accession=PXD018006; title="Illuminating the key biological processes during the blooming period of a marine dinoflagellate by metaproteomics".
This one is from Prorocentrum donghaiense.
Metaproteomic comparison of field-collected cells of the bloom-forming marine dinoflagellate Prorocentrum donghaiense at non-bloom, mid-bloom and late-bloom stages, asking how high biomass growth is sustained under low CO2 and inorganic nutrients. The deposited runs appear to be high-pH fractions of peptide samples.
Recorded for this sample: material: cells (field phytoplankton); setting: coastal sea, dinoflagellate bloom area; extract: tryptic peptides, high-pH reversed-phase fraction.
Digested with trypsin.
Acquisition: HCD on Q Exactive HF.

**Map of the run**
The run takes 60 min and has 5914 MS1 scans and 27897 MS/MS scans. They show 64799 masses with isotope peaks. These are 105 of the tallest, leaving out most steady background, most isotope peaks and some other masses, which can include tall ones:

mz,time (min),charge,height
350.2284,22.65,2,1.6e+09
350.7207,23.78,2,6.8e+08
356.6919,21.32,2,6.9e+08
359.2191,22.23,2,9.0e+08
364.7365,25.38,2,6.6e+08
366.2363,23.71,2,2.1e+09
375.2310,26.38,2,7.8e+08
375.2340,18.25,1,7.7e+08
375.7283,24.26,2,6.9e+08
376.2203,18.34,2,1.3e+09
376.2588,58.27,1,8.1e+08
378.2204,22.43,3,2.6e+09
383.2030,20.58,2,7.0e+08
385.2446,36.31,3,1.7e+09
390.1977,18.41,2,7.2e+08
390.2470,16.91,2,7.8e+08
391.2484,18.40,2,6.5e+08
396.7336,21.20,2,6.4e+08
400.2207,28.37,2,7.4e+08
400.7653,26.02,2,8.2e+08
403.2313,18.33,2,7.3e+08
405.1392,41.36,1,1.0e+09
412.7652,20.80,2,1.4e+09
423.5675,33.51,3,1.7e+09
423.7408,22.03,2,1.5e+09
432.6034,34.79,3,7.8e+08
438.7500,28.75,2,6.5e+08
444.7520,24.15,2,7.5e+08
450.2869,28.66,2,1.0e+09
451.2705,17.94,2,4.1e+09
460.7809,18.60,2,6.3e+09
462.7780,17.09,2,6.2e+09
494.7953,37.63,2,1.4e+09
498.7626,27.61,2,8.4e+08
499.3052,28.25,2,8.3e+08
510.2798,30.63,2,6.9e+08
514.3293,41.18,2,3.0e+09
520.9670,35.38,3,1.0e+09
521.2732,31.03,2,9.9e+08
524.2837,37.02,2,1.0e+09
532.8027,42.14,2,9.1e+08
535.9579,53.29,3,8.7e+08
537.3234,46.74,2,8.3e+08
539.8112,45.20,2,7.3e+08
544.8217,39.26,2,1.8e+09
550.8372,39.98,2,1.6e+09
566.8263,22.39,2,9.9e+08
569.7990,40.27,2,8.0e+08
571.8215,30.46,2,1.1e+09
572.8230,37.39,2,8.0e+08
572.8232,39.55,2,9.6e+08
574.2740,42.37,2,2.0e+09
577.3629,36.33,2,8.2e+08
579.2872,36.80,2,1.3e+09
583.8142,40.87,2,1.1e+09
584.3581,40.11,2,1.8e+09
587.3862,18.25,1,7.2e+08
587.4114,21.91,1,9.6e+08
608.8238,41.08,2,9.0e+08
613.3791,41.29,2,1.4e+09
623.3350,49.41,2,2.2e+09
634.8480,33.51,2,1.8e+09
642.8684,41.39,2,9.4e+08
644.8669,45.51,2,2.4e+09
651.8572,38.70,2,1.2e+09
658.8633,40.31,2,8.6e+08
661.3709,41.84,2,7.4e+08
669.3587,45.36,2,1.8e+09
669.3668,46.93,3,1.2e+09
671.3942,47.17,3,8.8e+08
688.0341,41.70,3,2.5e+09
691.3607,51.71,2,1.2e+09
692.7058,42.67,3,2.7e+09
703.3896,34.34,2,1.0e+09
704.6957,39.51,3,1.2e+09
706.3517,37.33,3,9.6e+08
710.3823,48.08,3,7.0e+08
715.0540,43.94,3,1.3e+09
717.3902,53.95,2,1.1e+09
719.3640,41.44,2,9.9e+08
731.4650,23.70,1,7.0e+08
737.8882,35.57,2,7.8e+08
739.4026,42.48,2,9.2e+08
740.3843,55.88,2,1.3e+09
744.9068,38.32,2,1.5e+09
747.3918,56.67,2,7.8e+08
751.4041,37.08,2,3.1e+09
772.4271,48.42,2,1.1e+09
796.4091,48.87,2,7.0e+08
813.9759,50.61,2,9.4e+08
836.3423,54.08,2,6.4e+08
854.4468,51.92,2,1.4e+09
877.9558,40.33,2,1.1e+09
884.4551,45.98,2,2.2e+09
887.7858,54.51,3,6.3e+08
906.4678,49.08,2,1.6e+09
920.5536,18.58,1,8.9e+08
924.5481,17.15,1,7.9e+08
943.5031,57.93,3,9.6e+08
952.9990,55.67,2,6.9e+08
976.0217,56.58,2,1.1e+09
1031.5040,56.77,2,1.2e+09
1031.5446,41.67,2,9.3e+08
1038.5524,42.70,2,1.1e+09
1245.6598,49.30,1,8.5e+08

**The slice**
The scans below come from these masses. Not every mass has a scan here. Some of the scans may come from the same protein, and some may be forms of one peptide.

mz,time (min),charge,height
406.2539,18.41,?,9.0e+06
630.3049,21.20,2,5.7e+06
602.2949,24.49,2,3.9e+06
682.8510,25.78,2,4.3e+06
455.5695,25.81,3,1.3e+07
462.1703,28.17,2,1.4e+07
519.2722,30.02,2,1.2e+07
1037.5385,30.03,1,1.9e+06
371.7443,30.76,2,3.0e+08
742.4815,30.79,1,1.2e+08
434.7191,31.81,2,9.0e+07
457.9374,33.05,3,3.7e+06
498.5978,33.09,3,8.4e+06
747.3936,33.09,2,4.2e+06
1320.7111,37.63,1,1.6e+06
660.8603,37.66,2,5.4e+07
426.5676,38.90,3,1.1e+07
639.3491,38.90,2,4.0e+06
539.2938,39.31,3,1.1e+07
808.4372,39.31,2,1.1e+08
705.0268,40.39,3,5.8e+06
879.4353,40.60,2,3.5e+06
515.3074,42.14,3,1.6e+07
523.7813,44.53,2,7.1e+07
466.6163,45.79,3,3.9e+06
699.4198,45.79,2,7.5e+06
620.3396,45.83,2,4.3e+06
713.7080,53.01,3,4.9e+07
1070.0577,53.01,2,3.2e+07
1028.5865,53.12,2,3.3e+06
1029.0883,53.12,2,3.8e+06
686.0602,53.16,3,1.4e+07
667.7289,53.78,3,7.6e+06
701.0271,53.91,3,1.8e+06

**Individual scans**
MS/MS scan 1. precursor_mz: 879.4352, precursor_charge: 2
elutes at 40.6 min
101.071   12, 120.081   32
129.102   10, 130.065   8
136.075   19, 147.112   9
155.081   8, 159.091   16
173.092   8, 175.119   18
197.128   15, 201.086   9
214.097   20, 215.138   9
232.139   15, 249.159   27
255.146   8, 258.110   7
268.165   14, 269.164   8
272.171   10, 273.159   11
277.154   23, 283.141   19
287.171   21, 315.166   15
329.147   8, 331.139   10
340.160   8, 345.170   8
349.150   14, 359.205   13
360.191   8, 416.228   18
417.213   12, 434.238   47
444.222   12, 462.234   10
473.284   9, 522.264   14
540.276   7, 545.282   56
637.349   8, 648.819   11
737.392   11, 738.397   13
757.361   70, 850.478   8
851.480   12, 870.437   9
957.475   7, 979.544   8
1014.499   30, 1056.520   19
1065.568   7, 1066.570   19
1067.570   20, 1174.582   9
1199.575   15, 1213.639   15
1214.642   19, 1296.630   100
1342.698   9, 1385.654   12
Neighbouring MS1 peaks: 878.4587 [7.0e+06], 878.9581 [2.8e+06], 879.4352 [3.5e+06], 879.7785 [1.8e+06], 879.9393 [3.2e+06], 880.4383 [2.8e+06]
Matches:
1) FGSGLPGQGSIPDWSPR (0.99)
Source protein: Sulfatase N-terminal domain-containing protein (PCOR1329_LOCUS7943, A0ABN9Q1M4, Prorocentrum cordatum)
Peak labels:
y12	1296.630
y6	757.361
y4	545.282
a5	434.238
Imm-F	120.081
y9	1014.499
internal PGQ	283.141
y1	175.119
Imm-W	159.091
y11	1199.575
internal GSGL	315.166
internal GLP	268.165
b4	349.150
y3	359.205
b5-H2O	444.222
Imm-Q	101.071
y12 2+	648.819
b5	462.234
y2	272.171
b4-H2O	331.139
y7	870.437
internal PG	155.081
internal PGQG	340.160
y2-NH3	255.146
y8	957.475
internal PGQGSI	540.276

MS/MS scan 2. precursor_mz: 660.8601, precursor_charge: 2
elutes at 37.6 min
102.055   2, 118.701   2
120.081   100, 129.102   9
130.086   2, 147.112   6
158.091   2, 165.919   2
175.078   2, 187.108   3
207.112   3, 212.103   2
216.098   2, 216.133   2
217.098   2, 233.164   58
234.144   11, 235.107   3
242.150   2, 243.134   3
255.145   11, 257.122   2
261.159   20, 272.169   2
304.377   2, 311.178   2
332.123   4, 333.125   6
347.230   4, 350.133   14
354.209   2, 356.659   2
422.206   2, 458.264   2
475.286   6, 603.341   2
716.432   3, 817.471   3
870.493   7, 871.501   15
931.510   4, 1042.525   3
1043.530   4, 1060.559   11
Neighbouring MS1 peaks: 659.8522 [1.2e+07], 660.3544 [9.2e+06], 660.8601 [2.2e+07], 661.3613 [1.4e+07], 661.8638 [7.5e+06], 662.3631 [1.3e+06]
Matches:
1) FLENTLQQLSK (0.99)
Source protein: JmjC domain-containing protein (PCOR1329_LOCUS82598, A0ABN9Y509, Prorocentrum cordatum)
Peak labels:
Imm-F	120.081
a2	233.164
b2	261.159
y9	1060.559
y2	234.144
y1-H2O	129.102
y1	147.112
y4	475.286
y3	347.230
y8	931.510
y9-NH3	1043.530
y7	817.471
y6	716.432
internal LE	243.134
Imm-E	102.055
y5	603.341
internal QQ	257.122
internal NT	216.098
internal LQ	242.150
y4-NH3	458.264
y1-NH3	130.086
y2-H2O	216.133

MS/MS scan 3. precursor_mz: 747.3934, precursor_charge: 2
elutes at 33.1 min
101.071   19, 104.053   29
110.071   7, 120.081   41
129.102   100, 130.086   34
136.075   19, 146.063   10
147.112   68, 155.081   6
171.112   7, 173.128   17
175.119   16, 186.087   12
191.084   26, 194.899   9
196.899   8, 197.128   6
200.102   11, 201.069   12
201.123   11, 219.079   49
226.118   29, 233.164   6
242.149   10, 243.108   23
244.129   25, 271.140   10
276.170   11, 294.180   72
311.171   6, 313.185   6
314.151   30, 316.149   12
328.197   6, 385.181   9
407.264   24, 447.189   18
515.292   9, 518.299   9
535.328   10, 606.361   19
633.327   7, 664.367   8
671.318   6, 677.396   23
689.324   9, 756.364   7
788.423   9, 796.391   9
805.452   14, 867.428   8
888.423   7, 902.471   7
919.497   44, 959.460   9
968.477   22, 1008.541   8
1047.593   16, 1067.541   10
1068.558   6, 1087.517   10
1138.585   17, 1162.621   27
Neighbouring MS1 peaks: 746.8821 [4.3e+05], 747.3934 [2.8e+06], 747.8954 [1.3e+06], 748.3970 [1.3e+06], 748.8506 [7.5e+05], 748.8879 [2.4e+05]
Matches:
1) MSIDKNQAAQLFK (0.99)
Source protein: a variant or close relative of 60S ribosomal protein L7a (PCOR1329_LOCUS33567, A0ABN9SXP3, Prorocentrum cordatum)
Peak labels:
y1-H2O	129.102
y2	294.180
y1	147.112
b2	219.079
y8	919.497
Imm-F	120.081
y1-NH3	130.086
b3-H2O	314.151
Imm-M	104.053
y10	1162.621
a2	191.084
internal DK	244.129
y3	407.264
internal NQ	243.108
y6	677.396
Imm-Q	101.071
y5	606.361
b4	447.189
internal SI-CO	173.128
y9	1047.593
y7	805.452
internal SID	316.149
b2-H2O	201.069
internal SI	201.123
internal QA	200.102
y2-H2O	276.170
y4	535.328
internal QL	242.149
internal QAA	271.140
b10	1087.517
internal NQAA	385.181
y7-NH3	788.423
y4-NH3	518.299
b9	959.460
b6	689.324
y8-NH3	902.471
b8	888.423
b6-H2O	671.318
internal AQL	313.185

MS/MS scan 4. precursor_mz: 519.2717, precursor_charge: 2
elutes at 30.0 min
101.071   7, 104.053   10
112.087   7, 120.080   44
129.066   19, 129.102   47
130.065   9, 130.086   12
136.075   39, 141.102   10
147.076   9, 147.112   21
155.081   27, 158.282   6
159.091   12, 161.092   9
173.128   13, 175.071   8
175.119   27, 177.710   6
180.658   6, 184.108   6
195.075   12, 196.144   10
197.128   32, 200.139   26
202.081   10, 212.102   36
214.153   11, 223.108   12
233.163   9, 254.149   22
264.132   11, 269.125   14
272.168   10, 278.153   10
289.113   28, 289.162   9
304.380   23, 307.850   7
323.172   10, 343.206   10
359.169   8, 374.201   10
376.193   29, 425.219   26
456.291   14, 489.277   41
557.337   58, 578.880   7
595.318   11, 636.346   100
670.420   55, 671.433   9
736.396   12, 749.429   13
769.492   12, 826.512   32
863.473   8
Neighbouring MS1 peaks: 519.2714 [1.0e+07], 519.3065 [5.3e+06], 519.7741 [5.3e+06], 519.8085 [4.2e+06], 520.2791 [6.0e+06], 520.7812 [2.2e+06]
Matches:
1) SSNIFLSGGR (0.99)
Source protein: non-specific serine/threonine protein kinase (PCOR1329_LOCUS42372, A0ABN9TVR0, Prorocentrum cordatum)
Peak labels:
y6	636.346
Imm-F	120.080
y5	489.277
y4	376.193
b3	289.113
y1	175.119
y7	749.429
internal SGG	202.081
a2	147.076
y3	289.162
b2	175.071
y8	863.473
y4-NH3	359.169
Imm-R-NH3	112.087

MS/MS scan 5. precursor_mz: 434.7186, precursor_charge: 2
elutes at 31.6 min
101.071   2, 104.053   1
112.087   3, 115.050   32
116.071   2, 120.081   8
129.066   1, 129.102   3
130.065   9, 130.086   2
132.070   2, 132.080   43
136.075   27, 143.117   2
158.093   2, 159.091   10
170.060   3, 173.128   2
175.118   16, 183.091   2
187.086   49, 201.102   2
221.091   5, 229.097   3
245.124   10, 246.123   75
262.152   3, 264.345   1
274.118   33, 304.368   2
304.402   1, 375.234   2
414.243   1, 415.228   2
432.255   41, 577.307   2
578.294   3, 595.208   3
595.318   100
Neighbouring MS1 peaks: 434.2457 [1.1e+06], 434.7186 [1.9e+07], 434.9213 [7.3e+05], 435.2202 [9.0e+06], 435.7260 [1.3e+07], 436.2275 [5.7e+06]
Matches: no reliable match

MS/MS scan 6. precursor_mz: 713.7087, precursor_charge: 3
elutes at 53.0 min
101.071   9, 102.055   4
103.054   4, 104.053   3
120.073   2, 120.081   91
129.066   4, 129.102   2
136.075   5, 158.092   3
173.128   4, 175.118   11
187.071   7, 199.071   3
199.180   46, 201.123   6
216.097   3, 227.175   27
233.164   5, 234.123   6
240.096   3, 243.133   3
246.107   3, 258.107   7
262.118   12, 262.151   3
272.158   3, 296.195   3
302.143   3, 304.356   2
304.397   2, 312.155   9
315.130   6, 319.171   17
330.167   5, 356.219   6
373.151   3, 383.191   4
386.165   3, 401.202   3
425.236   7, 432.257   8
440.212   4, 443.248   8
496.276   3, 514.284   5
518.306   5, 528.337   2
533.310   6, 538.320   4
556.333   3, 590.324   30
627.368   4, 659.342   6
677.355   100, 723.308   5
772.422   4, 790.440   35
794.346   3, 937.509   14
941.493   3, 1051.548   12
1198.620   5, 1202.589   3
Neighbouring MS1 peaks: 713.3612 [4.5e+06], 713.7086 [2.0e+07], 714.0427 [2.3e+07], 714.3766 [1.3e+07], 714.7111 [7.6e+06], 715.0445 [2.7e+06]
Matches:
1) LIESLAGEQFNFISGTLGSR (0.99)
Source protein: Dynamin GTPase domain-containing protein (PCOR1329_LOCUS66098, A0ABN9WGH1, Prorocentrum cordatum)
Peak labels:
y7	677.355
Imm-F	120.081
a2	199.180
y8	790.440
y6	590.324
b2	227.175
y3	319.171
y9	937.509
internal FN	262.118
y10	1051.548
y1	175.118
internal IES-H2O	312.155
Imm-Q	101.071
b4	443.248
y4	432.257
b4-H2O	425.236
internal EQ	258.107
internal GE	187.071
internal FN-CO	234.123
internal GEQ	315.130
b3	356.219
y5	533.310
internal SL	201.123
y7-H2O	659.342
internal IES	330.167
y11	1198.620
b6	627.368
Imm-E	102.055
internal AG	129.066
b5-H2O	538.320
internal SL-CO	173.128
y8-H2O	772.422
internal ESLA	401.202
y2	262.151
b9	941.493
internal EQ-H2O	240.096
internal AGEQ	386.165
internal IE	243.133
y1-NH3	158.092
y3-NH3	302.143
internal SGT	246.107
b5	556.333
internal SLA	272.158
b11	1202.589
a5	528.337

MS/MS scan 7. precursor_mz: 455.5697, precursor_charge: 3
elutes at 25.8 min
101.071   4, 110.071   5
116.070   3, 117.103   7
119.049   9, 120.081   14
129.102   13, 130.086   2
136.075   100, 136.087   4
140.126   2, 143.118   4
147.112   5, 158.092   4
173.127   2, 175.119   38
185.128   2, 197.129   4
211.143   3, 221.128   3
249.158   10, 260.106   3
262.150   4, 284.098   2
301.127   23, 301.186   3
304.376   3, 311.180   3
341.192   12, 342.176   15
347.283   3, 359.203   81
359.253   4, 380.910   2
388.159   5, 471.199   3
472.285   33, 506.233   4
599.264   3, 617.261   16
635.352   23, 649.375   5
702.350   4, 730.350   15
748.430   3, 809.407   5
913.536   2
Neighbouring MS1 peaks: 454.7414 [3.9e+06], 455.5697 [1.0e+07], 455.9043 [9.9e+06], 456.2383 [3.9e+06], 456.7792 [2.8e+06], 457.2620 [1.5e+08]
Matches:
1) YHSTQLYIPSR (0.99)
Source protein: Alpha-amylase/branching enzyme C-terminal all beta domain-containing protein (PCOR1329_LOCUS67615, A0ABN9WI88, Prorocentrum cordatum)
Peak labels:
Imm-Y	136.075
y3	359.203
y1	175.119
y4	472.285
b2	301.127
y5	635.352
b5	617.261
b6	730.350
y3-NH3	342.176
y3-H2O	341.192
b3	388.159
Imm-H	110.071
a6	702.350
Imm-Q	101.071
y1-NH3	158.092
y2	262.150
b5-H2O	599.264
internal IP	211.143
b4-H2O	471.199
y6	748.430

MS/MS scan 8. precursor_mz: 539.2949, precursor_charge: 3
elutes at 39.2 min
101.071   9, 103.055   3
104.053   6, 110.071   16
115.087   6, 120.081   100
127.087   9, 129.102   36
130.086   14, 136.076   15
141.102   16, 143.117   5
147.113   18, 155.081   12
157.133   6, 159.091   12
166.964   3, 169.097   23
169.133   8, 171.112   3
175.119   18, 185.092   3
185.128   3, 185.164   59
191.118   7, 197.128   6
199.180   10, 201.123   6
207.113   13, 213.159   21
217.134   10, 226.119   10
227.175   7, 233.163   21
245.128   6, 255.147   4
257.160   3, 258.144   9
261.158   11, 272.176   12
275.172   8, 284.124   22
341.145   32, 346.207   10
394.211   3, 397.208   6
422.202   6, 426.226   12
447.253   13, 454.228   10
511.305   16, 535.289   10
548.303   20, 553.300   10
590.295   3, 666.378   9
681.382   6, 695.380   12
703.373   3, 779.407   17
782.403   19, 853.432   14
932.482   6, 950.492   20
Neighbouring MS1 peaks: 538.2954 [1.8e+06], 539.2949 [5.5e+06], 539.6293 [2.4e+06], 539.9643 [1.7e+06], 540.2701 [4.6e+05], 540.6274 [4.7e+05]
Matches:
1) LVGPADLPASFTTAQK (0.99)
Source protein: Uncharacterized protein (PCOR1329_LOCUS34931, A0ABN9T2K6, Prorocentrum cordatum)
Peak labels:
Imm-F	120.081
a2	185.164
y1-H2O	129.102
internal GPAD	341.145
internal PA	169.097
internal PAD	284.124
b2	213.159
y9	950.492
y5	548.303
y7	782.403
y1	147.113
internal PA-CO	141.102
y1-NH3	130.086
y8	853.432
y4	447.253
internal GP	155.081
y6	695.380
internal GPA	226.119
y3	346.207
b6-H2O	535.289
b6	553.300
Imm-Q	101.071
b7	666.378
y2-NH3	258.144
internal GP-CO	127.087
y2	275.172
y9-H2O	932.482
internal PADL	397.208
y2-H2O	257.160

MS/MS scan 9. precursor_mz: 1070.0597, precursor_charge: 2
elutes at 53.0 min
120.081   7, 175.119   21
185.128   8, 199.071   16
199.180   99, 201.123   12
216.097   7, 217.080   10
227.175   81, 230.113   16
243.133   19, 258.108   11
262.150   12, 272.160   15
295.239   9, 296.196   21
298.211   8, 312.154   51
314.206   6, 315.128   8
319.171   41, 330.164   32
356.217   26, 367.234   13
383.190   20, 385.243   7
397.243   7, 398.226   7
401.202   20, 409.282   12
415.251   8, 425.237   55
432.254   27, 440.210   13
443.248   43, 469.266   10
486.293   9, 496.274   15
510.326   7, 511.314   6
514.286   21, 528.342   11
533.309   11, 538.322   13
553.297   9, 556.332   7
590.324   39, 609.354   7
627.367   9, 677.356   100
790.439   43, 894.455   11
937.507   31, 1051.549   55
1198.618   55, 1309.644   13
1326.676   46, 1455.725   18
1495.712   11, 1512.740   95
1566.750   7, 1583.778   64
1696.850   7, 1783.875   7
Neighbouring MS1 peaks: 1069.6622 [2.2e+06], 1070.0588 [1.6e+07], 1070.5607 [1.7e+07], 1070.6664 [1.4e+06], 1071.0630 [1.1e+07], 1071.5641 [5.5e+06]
Same neutral mass as scan 6, in a different charge state and at about the same time. Recurring here: that scan's y3, y4, y6, y7, y8, y9, y10 and y11.
Matches:
1) LIESLAGEQFNFISGTLGSR (0.99)
Source protein: Dynamin GTPase domain-containing protein (PCOR1329_LOCUS66098, A0ABN9WGH1, Prorocentrum cordatum)
Peak labels:
y7	677.356
a2	199.180
y14	1512.740
b2	227.175
y15	1583.778
y10	1051.549
b4-H2O	425.237
y11	1198.618
internal IES-H2O	312.154
y12	1326.676
y8	790.439
b4	443.248
y3	319.171
y6	590.324
internal IES	330.164
y9	937.507
y4	432.254
b3	356.217
y1	175.119
internal ESLA	401.202
internal IE	243.133
y13	1455.725
internal ES-H2O	199.071
internal EQ-CO	230.113
internal SLA	272.160
b5-H2O	538.322
y12-NH3	1309.644
y2	262.150
internal SL	201.123
y14-NH3	1495.712
internal EQ	258.108
internal ES	217.080
b6	627.367
internal LA	185.128
internal GEQ	315.128
a4	415.251
b6-H2O	609.354
b5	556.332
y16	1696.850
Imm-F	120.081
y15-NH3	1566.750

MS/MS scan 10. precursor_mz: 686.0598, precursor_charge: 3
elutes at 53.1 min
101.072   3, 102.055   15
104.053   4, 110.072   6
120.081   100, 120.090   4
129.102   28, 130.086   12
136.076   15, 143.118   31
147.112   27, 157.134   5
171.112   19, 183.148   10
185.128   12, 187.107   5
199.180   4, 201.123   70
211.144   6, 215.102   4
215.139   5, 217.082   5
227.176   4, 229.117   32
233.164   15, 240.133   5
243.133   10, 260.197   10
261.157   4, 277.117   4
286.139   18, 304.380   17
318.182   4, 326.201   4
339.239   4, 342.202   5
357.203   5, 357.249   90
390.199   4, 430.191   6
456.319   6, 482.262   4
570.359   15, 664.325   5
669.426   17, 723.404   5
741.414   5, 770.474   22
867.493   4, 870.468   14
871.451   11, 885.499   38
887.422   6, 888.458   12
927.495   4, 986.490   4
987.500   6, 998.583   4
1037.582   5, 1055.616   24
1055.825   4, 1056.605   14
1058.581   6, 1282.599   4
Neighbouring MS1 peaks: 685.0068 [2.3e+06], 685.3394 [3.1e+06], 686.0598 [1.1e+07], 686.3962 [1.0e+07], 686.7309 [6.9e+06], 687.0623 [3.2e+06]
Matches:
1) QKELLEFLGLDTVNVPLK (0.99)
Source protein: Selenoprotein O (PCOR1329_LOCUS59854, A0ABN9VP00, Prorocentrum cordatum)
Peak labels:
b2-H2O 2+	120.081
y3	357.249
internal TV	201.123
y8	885.499
internal LD	229.117
internal LG-CO	143.118
y1-H2O	129.102
y1	147.112
y10	1055.616
y7	770.474
internal LG	171.112
internal GLD	286.139
y6	669.426
y5	570.359
Imm-E	102.055
internal FL-CO	233.164
b7-H2O	870.468
y1-NH3	130.086
b7-NH3	871.451
internal PL-CO	183.148
y2	260.197
internal EL	243.133
b9	1058.581
internal PL	211.144
y4	456.319
internal DTVN	430.191
b2-NH3	240.133
internal EL-CO	215.139
b6	741.414
internal DT	217.082
b6-H2O	723.404
y10-H2O	1037.582
internal EF	277.117
y9	998.583
y3-H2O	339.239
internal FL	261.157
b4-NH3	482.262
internal LL	227.176
y8-H2O	867.493
internal LL-CO	199.180
internal FLG	318.182
internal LEF	390.199
a1	101.072

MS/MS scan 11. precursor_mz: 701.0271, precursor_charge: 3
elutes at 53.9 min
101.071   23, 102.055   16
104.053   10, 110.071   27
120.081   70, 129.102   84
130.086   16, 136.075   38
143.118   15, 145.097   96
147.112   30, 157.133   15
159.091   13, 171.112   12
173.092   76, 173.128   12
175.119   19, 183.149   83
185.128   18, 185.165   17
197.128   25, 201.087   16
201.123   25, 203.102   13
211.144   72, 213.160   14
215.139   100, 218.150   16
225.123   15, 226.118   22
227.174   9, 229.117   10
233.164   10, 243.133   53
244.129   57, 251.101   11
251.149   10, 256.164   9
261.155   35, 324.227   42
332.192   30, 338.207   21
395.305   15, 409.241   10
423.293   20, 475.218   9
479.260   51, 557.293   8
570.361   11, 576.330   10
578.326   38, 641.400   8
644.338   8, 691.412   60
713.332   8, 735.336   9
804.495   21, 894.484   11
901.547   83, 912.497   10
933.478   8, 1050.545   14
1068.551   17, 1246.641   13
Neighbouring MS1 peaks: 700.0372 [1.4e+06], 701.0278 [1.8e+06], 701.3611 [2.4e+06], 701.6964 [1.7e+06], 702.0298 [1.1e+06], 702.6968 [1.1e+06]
Matches:
1) TAAVMMLHAEIDELSASIAK (0.90)
Source protein: Uncharacterized protein (PCOR1329_LOCUS41541, A0ABN9TS62, Prorocentrum cordatum)
Peak labels:
a2	145.097
y1-H2O	129.102
b2	173.092
b3	244.129
y1	147.112
Imm-H	110.071
y2-NH3	201.123
b3-H2O	226.118
y1-NH3	130.086
Imm-E	102.055
y2	218.150
y12	1246.641
y6	576.330
Imm-M	104.053
y9	933.478

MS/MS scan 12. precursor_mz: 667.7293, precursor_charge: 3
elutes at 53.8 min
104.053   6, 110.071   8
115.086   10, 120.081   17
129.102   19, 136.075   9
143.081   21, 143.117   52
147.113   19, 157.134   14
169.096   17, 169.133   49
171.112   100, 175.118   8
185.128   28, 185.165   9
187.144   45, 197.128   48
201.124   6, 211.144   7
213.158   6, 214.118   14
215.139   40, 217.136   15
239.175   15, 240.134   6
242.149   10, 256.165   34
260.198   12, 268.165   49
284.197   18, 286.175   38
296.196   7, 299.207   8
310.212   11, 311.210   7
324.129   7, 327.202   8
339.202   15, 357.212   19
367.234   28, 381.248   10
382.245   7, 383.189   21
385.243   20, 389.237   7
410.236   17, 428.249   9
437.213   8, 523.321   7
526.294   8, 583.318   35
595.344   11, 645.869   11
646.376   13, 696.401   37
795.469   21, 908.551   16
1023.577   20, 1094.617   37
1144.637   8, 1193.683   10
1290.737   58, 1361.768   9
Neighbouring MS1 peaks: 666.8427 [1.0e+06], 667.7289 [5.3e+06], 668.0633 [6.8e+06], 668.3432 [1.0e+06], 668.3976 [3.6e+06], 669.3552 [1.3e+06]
Matches:
1) VALTLAAAPVADLVLGHELK (0.99)
Source protein: Peptidase S9 prolyl oligopeptidase catalytic domain-containing protein (PCOR1329_LOCUS73499, A0ABN9X8D5, Prorocentrum cordatum)
Peak labels:
b2	171.112
y12	1290.737
a2	143.117
internal APV	268.165
internal PV-CO	169.133
internal PV	197.128
internal LT-CO	187.144
internal LT	215.139
internal ALT	286.175
y10	1094.617
y6	696.401
y5	583.318
internal LAA	256.165
internal AL	185.128
b4-H2O	367.234
internal PVAD	383.189
y7	795.469
internal AA	143.081
b4	385.243
y9	1023.577
y1	147.113
internal TLAA	357.212
y1-H2O	129.102
b3	284.197
internal AP	169.096
y8	908.551
internal AAPV	339.202
internal AL-CO	157.134
internal AAA	214.118
y12 2+ isotope	646.376
y2	260.198
y12 2+	645.869
internal PVADLV	595.344
y11	1193.683
internal AA-CO	115.086
y13	1361.768
internal LV-CO	185.165
internal LGHE	437.213
y4	526.294
Imm-H	110.071
internal LAAA	327.202
y3	389.237
internal GHE	324.129
internal LV	213.158
internal AAP	240.134

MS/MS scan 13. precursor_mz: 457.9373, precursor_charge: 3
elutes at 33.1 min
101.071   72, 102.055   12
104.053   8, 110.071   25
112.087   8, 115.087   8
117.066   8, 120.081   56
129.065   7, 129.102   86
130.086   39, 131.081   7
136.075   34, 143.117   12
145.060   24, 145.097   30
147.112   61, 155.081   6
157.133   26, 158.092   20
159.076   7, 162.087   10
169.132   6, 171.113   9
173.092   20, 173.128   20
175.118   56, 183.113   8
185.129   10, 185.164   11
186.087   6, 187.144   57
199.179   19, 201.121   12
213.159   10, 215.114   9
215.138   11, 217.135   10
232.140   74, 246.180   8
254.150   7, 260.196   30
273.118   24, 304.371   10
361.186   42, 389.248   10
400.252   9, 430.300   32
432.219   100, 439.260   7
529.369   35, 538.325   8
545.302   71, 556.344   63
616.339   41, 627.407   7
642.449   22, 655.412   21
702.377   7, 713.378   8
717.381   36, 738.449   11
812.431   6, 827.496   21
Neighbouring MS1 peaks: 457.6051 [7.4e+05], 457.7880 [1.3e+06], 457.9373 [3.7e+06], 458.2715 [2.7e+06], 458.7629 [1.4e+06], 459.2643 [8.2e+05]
Matches:
1) KGASLVVTAIAEGR (0.99)
Source protein: Glutamate synthase (NADPH) (PCOR1329_LOCUS71976, A0ABN9WZH1, Prorocentrum cordatum)
Peak labels:
y4	432.219
y2	232.140
internal GA-CO	101.071
y5	545.302
b6	556.344
b3-H2O 2+	120.081
y1	175.118
y3	361.186
y6	616.339
y7	717.381
internal TA-CO	145.097
internal AI-CO	157.133
b9	827.496
b7	655.412
internal SL-CO	173.128
internal TA	173.092
y1-NH3	158.092
Imm-E	102.055
internal SL	201.121
internal LV-CO	185.164
b8-H2O	738.449
internal AI	185.129
internal LV	213.159
y2-NH3	215.114
Imm-R-NH3	112.087
internal SL-H2O	183.113
internal GA	129.065
internal AS	159.076
internal AS-CO	131.081
b5-H2O	439.260
internal TA-H2O	155.081

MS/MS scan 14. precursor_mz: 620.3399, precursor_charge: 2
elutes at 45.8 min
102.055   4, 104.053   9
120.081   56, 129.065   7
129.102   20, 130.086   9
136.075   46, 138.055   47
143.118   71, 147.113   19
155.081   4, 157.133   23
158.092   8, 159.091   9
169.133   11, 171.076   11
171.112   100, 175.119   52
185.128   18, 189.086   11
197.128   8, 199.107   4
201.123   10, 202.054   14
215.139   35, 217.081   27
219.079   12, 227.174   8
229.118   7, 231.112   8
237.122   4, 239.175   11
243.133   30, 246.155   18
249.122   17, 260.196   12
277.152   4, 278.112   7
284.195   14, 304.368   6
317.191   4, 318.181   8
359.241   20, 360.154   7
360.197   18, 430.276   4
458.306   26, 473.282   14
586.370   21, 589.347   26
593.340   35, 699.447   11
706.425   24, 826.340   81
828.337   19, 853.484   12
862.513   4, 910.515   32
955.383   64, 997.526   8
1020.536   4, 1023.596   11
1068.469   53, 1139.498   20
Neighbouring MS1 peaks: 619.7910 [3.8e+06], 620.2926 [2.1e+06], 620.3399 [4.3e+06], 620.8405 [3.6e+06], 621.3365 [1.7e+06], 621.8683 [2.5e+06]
Matches:
1) TDLGFIYIAAR (0.99)
Source protein: ABC1 atypical kinase-like domain-containing protein (PCOR1329_LOCUS33145, A0ABN9SW45, Prorocentrum cordatum)
Peak labels:
Imm-F	120.081
y1	175.119
Imm-Y	136.075
y5	593.340
y8	910.515
b2	217.081
y6	706.425
y2	246.155
y7	853.484
a2	189.086
y9	1023.596
y1-NH3	158.092
internal LGF	318.181
y3	317.191
y4	430.276

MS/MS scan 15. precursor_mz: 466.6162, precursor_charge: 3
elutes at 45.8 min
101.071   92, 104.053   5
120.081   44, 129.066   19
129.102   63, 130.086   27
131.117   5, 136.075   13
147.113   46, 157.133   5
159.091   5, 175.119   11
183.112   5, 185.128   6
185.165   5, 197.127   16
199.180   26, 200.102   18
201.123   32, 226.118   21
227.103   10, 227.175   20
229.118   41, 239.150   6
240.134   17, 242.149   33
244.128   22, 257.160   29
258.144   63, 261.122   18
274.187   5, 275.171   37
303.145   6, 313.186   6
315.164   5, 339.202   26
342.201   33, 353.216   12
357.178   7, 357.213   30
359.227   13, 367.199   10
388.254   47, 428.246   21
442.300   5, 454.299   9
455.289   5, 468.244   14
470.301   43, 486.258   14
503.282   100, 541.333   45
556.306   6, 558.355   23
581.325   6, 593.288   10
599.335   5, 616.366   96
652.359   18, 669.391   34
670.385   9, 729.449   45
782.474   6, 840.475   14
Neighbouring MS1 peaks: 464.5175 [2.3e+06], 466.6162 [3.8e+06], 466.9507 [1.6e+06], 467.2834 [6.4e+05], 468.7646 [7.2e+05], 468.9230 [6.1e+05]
Matches:
1) DKILAQLLDLQK (0.99)
Source protein: Serine protease (PCOR1329_LOCUS3496, A0ABN9PKD1, Prorocentrum cordatum)
Peak labels:
y4	503.282
y5	616.366
Imm-Q	101.071
y1-H2O	129.102
y2-NH3	258.144
y3	388.254
y1	147.113
b5	541.333
y6	729.449
b4	470.301
internal LD	229.118
y2	275.171
b6	669.391
internal LLD	342.201
internal QL	242.149
internal LD-CO	201.123
b3	357.213
y2-H2O	257.160
y1-NH3	130.086
internal IL-CO	199.180
b3-H2O	339.202
b2	244.128
b2-H2O	226.118
internal IL	227.175
b6-NH3	652.359
internal AQ	200.102
y7-NH3	840.475
y4-NH3	486.258
b2-NH3	227.103
internal DLQ	357.178
internal LA	185.128
b7	782.474
internal LAQ	313.186
internal LA-CO	157.133
a4	442.300
y5-NH3	599.335
internal LLDL	455.289

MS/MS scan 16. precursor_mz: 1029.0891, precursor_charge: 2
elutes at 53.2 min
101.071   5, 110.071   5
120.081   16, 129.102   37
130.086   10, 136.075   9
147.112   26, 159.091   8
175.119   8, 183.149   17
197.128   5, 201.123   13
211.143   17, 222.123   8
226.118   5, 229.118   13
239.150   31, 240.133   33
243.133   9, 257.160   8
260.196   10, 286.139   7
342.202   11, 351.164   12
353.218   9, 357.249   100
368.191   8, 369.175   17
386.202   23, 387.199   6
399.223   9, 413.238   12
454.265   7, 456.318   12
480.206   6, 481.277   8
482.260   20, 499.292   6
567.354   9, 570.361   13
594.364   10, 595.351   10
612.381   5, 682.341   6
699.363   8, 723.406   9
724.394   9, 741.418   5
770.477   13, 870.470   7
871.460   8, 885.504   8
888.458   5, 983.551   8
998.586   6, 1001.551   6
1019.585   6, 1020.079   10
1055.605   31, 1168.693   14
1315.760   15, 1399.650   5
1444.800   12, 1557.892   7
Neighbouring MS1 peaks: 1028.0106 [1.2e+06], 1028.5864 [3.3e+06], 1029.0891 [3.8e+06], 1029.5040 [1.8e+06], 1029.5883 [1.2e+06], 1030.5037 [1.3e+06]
Matches:
1) QKELLEFLGLDTVNVPLK selected as M+1 (0.99)
Source protein: Selenoprotein O (PCOR1329_LOCUS59854, A0ABN9VP00, Prorocentrum cordatum)
Peak labels:
y3	357.249
y1-H2O	129.102
b2-NH3	240.133
y10	1055.605
b2-H2O	239.150
y1	147.112
b3	386.202
b4-NH3	482.260
b3-NH3	369.175
internal PL-CO	183.149
internal PL	211.143
Imm-F	120.081
y12	1315.760
y11	1168.693
y5	570.361
internal LD	229.118
y7	770.477
internal TV	201.123
y13	1444.800
y4	456.318
b5-NH3	595.351
parent-NH3 2+	1020.079
b5-H2O	594.364
y1-NH3	130.086
y2	260.196
internal EL	243.133
b6-H2O	723.406
internal LGLD	399.223
b6-NH3	724.394
y8	885.504
b7-NH3	871.460
b8-H2O	983.551
b2	257.160
b4-H2O	481.277
b3-H2O	368.191
y14	1557.892
internal GLD	286.139
b7-H2O	870.470
parent-H2O 2+	1019.585
b4	499.292
y9	998.586
internal VP	197.128
a1	101.071
b6	741.418

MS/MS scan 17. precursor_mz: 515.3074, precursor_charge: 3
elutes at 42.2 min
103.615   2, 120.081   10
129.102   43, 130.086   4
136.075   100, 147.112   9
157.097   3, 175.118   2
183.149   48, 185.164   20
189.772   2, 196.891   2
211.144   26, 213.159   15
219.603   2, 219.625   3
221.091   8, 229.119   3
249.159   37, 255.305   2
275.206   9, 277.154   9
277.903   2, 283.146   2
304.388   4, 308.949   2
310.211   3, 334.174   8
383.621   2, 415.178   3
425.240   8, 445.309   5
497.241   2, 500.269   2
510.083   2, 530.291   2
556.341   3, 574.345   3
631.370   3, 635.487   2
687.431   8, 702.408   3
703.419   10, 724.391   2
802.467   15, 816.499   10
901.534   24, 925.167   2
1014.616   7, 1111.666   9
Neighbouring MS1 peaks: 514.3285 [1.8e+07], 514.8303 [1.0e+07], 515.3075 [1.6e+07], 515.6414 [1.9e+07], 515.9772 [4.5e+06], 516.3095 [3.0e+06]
Matches:
1) LYGVPLVDLEGIKK (0.99)
Source protein: ABC1 atypical kinase-like domain-containing protein (PCOR1329_LOCUS33145, A0ABN9SW45, Prorocentrum cordatum)
Peak labels:
Imm-Y	136.075
internal PL-CO	183.149
y1-H2O	129.102
a2	249.159
internal PL	211.144
y8	901.534
internal LV-CO	185.164
internal LV	213.159
y7	802.467
y10	1111.666
b2	277.154
y1	147.112
y2	275.206
internal PLVD	425.240
internal YG	221.091
b3	334.174
y6	687.431
y9	1014.616
y4	445.309
y1-NH3	130.086
internal VPL	310.211
internal DL	229.119
y10 2+	556.341
internal GV	157.097
y5	574.345
internal DLEG	415.178
b5	530.291

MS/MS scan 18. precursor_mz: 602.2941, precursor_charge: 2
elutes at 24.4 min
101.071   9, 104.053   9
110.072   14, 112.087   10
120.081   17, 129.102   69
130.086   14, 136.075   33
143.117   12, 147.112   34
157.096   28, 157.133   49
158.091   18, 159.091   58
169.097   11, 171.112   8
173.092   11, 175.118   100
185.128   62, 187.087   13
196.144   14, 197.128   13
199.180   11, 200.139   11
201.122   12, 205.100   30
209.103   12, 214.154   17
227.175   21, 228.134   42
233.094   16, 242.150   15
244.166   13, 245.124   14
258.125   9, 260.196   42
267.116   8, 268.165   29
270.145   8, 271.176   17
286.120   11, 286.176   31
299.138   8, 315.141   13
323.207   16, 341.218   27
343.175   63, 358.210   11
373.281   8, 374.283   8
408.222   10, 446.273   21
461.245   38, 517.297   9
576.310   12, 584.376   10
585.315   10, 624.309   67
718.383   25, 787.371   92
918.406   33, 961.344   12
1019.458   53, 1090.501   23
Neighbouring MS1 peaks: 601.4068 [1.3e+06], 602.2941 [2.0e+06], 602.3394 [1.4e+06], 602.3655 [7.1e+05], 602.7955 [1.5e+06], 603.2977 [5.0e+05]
Matches:
1) IATMYYGTQR (0.99)
Source protein: Uncharacterized protein (PCOR1329_LOCUS77282, A0ABN9XJ76, Prorocentrum cordatum)
Peak labels:
y1	175.118
y6	787.371
y5	624.309
b2	185.128
y8	1019.458
a2	157.133
y4	461.245
y7	918.406
Imm-Y	136.075
b3	286.176
internal TM-CO	205.100
b3-H2O	268.165
y9	1090.501
y1-NH3	158.091
internal TM	233.094
internal AT	173.092
Imm-R-NH3	112.087
Imm-Q	101.071
Imm-M	104.053

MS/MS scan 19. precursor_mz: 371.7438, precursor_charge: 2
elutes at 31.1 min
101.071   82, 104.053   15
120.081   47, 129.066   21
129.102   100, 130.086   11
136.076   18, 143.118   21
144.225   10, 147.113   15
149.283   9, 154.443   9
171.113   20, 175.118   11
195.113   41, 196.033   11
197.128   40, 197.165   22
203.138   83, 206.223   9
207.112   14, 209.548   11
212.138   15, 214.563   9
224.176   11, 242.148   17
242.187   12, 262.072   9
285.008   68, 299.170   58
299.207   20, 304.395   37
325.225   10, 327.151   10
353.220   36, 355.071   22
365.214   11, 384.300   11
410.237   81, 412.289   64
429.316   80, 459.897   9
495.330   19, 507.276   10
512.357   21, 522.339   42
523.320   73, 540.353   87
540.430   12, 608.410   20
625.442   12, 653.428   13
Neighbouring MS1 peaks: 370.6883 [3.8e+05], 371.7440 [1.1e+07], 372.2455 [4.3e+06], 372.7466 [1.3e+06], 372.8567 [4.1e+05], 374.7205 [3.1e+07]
Matches:
1) KLGLQIA (0.95)
Source protein: 60S ribosomal protein L7a (PCOR1329_LOCUS33567, A0ABN9SXP3, Prorocentrum cordatum)
Peak labels:
b5	540.353
y2	203.138
Imm-Q	101.071
b5-NH3	523.320
b4	412.289
internal GLQ	299.170
b5-H2O	522.339
a5	512.357
b3	299.207
b6	653.428
a6	625.442
b2	242.187
b2-H2O	224.176

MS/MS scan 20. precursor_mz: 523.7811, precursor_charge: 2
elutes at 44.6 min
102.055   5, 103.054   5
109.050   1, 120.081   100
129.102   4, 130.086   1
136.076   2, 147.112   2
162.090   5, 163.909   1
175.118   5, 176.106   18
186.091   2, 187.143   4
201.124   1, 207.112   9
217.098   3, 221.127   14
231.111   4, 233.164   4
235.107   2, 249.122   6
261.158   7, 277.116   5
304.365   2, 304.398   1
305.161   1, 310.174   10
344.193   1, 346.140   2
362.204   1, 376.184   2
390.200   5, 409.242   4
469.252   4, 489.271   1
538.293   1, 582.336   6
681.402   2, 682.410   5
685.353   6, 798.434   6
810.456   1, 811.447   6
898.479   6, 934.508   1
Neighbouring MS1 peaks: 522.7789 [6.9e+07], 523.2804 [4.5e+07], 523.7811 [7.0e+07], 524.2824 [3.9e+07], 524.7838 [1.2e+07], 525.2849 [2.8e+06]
Matches:
1) FTLFEVYK (0.99)
Source protein: ABM domain-containing protein (PCOR1329_LOCUS5007, A0ABN9PQT2, Prorocentrum cordatum)
Peak labels:
Imm-F	120.081
a2	221.127
y2	310.174
internal LF	261.158
y5	685.353
b2	249.122
y6	798.434
internal LFE	390.200
Imm-E	102.055
internal FE	277.116
internal LF-CO	233.164
b2-H2O	231.111
y1-H2O	129.102
y3	409.242
y1	147.112
Imm-Y	136.076
internal FEV	376.184
internal LFEV	489.271
b3-H2O	344.193
y1-NH3	130.086
b3	362.204

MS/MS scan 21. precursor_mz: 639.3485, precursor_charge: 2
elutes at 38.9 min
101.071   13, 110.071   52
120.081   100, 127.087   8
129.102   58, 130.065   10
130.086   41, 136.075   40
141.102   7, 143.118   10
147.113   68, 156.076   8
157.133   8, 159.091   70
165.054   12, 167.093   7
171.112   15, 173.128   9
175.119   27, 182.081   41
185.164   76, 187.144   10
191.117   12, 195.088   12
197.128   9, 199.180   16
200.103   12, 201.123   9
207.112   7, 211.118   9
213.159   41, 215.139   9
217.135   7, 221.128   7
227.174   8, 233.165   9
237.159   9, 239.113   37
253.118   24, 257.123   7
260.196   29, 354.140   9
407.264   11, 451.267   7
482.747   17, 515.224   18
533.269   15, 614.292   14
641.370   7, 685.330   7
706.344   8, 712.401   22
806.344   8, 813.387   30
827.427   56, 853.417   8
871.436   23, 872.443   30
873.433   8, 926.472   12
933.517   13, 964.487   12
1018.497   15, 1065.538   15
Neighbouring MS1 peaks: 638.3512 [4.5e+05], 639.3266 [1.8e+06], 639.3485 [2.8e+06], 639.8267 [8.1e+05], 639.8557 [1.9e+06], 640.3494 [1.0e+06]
Matches:
1) IVTHN(deam)ASFFLK (0.99)
Source protein: rRNA 2'-O-methyltransferase fibrillarin (PCOR1329_LOCUS78496, A0ABN9XSI9, Prorocentrum cordatum)
Peak labels:
Imm-F	120.081
a2	185.164
y1	147.113
y1-H2O	129.102
y7	827.427
Imm-H	110.071
b2	213.159
y1-NH3	130.086
internal TH	239.113
y2	260.196
b8	871.436
y6	712.401
y8 2+	482.747
y9	1065.538
y9 2+	533.269
b9	1018.497
y8	964.487
y3	407.264
internal TH-CO	211.118
internal VT-CO	173.128
internal THN(deam)	354.140
internal VT	201.123
b8-H2O	853.417
b7-H2O	706.344
y5	641.370
b4	451.267

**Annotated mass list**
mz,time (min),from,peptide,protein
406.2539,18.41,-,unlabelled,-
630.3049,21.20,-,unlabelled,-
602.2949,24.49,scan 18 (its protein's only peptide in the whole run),IATMYYGTQR,Uncharacterized protein (A0ABN9XJ76) (rests on one peptide)
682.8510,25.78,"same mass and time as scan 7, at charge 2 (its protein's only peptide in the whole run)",YHSTQLYIPSR,Alpha-amylase/branching enzyme C-terminal all beta domain-containing protein (A0ABN9WI88) (rests on one peptide)
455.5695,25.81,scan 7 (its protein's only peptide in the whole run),YHSTQLYIPSR,Alpha-amylase/branching enzyme C-terminal all beta domain-containing protein (A0ABN9WI88) (rests on one peptide)
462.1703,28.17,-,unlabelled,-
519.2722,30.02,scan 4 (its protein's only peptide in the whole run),SSNIFLSGGR,non-specific serine/threonine protein kinase (A0ABN9TVR0) (rests on one peptide)
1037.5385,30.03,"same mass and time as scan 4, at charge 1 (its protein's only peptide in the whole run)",SSNIFLSGGR,non-specific serine/threonine protein kinase (A0ABN9TVR0) (rests on one peptide)
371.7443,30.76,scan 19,KLGLQIA,60S ribosomal protein L7a (A0ABN9SXP3)
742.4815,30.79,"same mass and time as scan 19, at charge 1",KLGLQIA,60S ribosomal protein L7a (A0ABN9SXP3)
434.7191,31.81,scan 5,unlabelled,-
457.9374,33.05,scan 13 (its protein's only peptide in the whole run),KGASLVVTAIAEGR,Glutamate synthase (NADPH) (A0ABN9WZH1) (rests on one peptide)
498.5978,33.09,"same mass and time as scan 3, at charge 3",MSIDKNQAAQLFK,a variant or close relative of 60S ribosomal protein L7a (A0ABN9SXP3)
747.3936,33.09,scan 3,MSIDKNQAAQLFK,a variant or close relative of 60S ribosomal protein L7a (A0ABN9SXP3)
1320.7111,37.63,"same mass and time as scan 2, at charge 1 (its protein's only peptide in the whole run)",FLENTLQQLSK,JmjC domain-containing protein (A0ABN9Y509) (rests on one peptide)
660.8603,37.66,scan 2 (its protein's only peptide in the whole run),FLENTLQQLSK,JmjC domain-containing protein (A0ABN9Y509) (rests on one peptide)
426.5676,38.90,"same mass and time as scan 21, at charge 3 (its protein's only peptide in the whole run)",IVTHN(deam)ASFFLK,rRNA 2'-O-methyltransferase fibrillarin (A0ABN9XSI9) (rests on one peptide)
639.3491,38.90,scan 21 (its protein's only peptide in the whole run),IVTHN(deam)ASFFLK,rRNA 2'-O-methyltransferase fibrillarin (A0ABN9XSI9) (rests on one peptide)
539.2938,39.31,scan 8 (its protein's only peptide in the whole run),LVGPADLPASFTTAQK,Uncharacterized protein (A0ABN9T2K6) (rests on one peptide)
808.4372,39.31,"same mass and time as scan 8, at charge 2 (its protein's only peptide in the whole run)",LVGPADLPASFTTAQK,Uncharacterized protein (A0ABN9T2K6) (rests on one peptide)
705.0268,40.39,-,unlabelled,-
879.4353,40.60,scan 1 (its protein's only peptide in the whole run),FGSGLPGQGSIPDWSPR,Sulfatase N-terminal domain-containing protein (A0ABN9Q1M4) (rests on one peptide)
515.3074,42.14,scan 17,LYGVPLVDLEGIKK,ABC1 atypical kinase-like domain-containing protein (A0ABN9SW45)
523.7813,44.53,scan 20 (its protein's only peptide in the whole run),FTLFEVYK,ABM domain-containing protein (A0ABN9PQT2) (rests on one peptide)
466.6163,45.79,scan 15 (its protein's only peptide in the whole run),DKILAQLLDLQK,Serine protease (A0ABN9PKD1) (rests on one peptide)
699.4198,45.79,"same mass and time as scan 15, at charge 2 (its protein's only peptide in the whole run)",DKILAQLLDLQK,Serine protease (A0ABN9PKD1) (rests on one peptide)
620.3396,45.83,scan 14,TDLGFIYIAAR,ABC1 atypical kinase-like domain-containing protein (A0ABN9SW45)
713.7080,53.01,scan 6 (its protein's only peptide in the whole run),LIESLAGEQFNFISGTLGSR,Dynamin GTPase domain-containing protein (A0ABN9WGH1) (rests on one peptide)
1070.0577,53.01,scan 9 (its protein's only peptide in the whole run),LIESLAGEQFNFISGTLGSR,Dynamin GTPase domain-containing protein (A0ABN9WGH1) (rests on one peptide)
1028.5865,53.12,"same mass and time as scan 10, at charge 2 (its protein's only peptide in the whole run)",QKELLEFLGLDTVNVPLK,Selenoprotein O (A0ABN9VP00) (rests on one peptide)
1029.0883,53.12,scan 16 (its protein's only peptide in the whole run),QKELLEFLGLDTVNVPLK selected as M+1,Selenoprotein O (A0ABN9VP00) (rests on one peptide)
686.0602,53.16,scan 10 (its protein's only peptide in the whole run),QKELLEFLGLDTVNVPLK,Selenoprotein O (A0ABN9VP00) (rests on one peptide)
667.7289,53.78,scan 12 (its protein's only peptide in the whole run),VALTLAAAPVADLVLGHELK,Peptidase S9 prolyl oligopeptidase catalytic domain-containing protein (A0ABN9X8D5) (rests on one peptide)
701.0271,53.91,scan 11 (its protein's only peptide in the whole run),TAAVMMLHAEIDELSASIAK,Uncharacterized protein (A0ABN9TS62) (rests on one peptide)

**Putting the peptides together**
- Scans 3 and 19: 2 peptides of 60S ribosomal protein L7a (PCOR1329_LOCUS33567, A0ABN9SXP3, Prorocentrum cordatum) or of its close relatives.
- Scans 14 and 17: 2 peptides of ABC1 atypical kinase-like domain-containing protein (PCOR1329_LOCUS33145, A0ABN9SW45, Prorocentrum cordatum). These scans cover residues 247-257 and 332-345 of its 560 residues.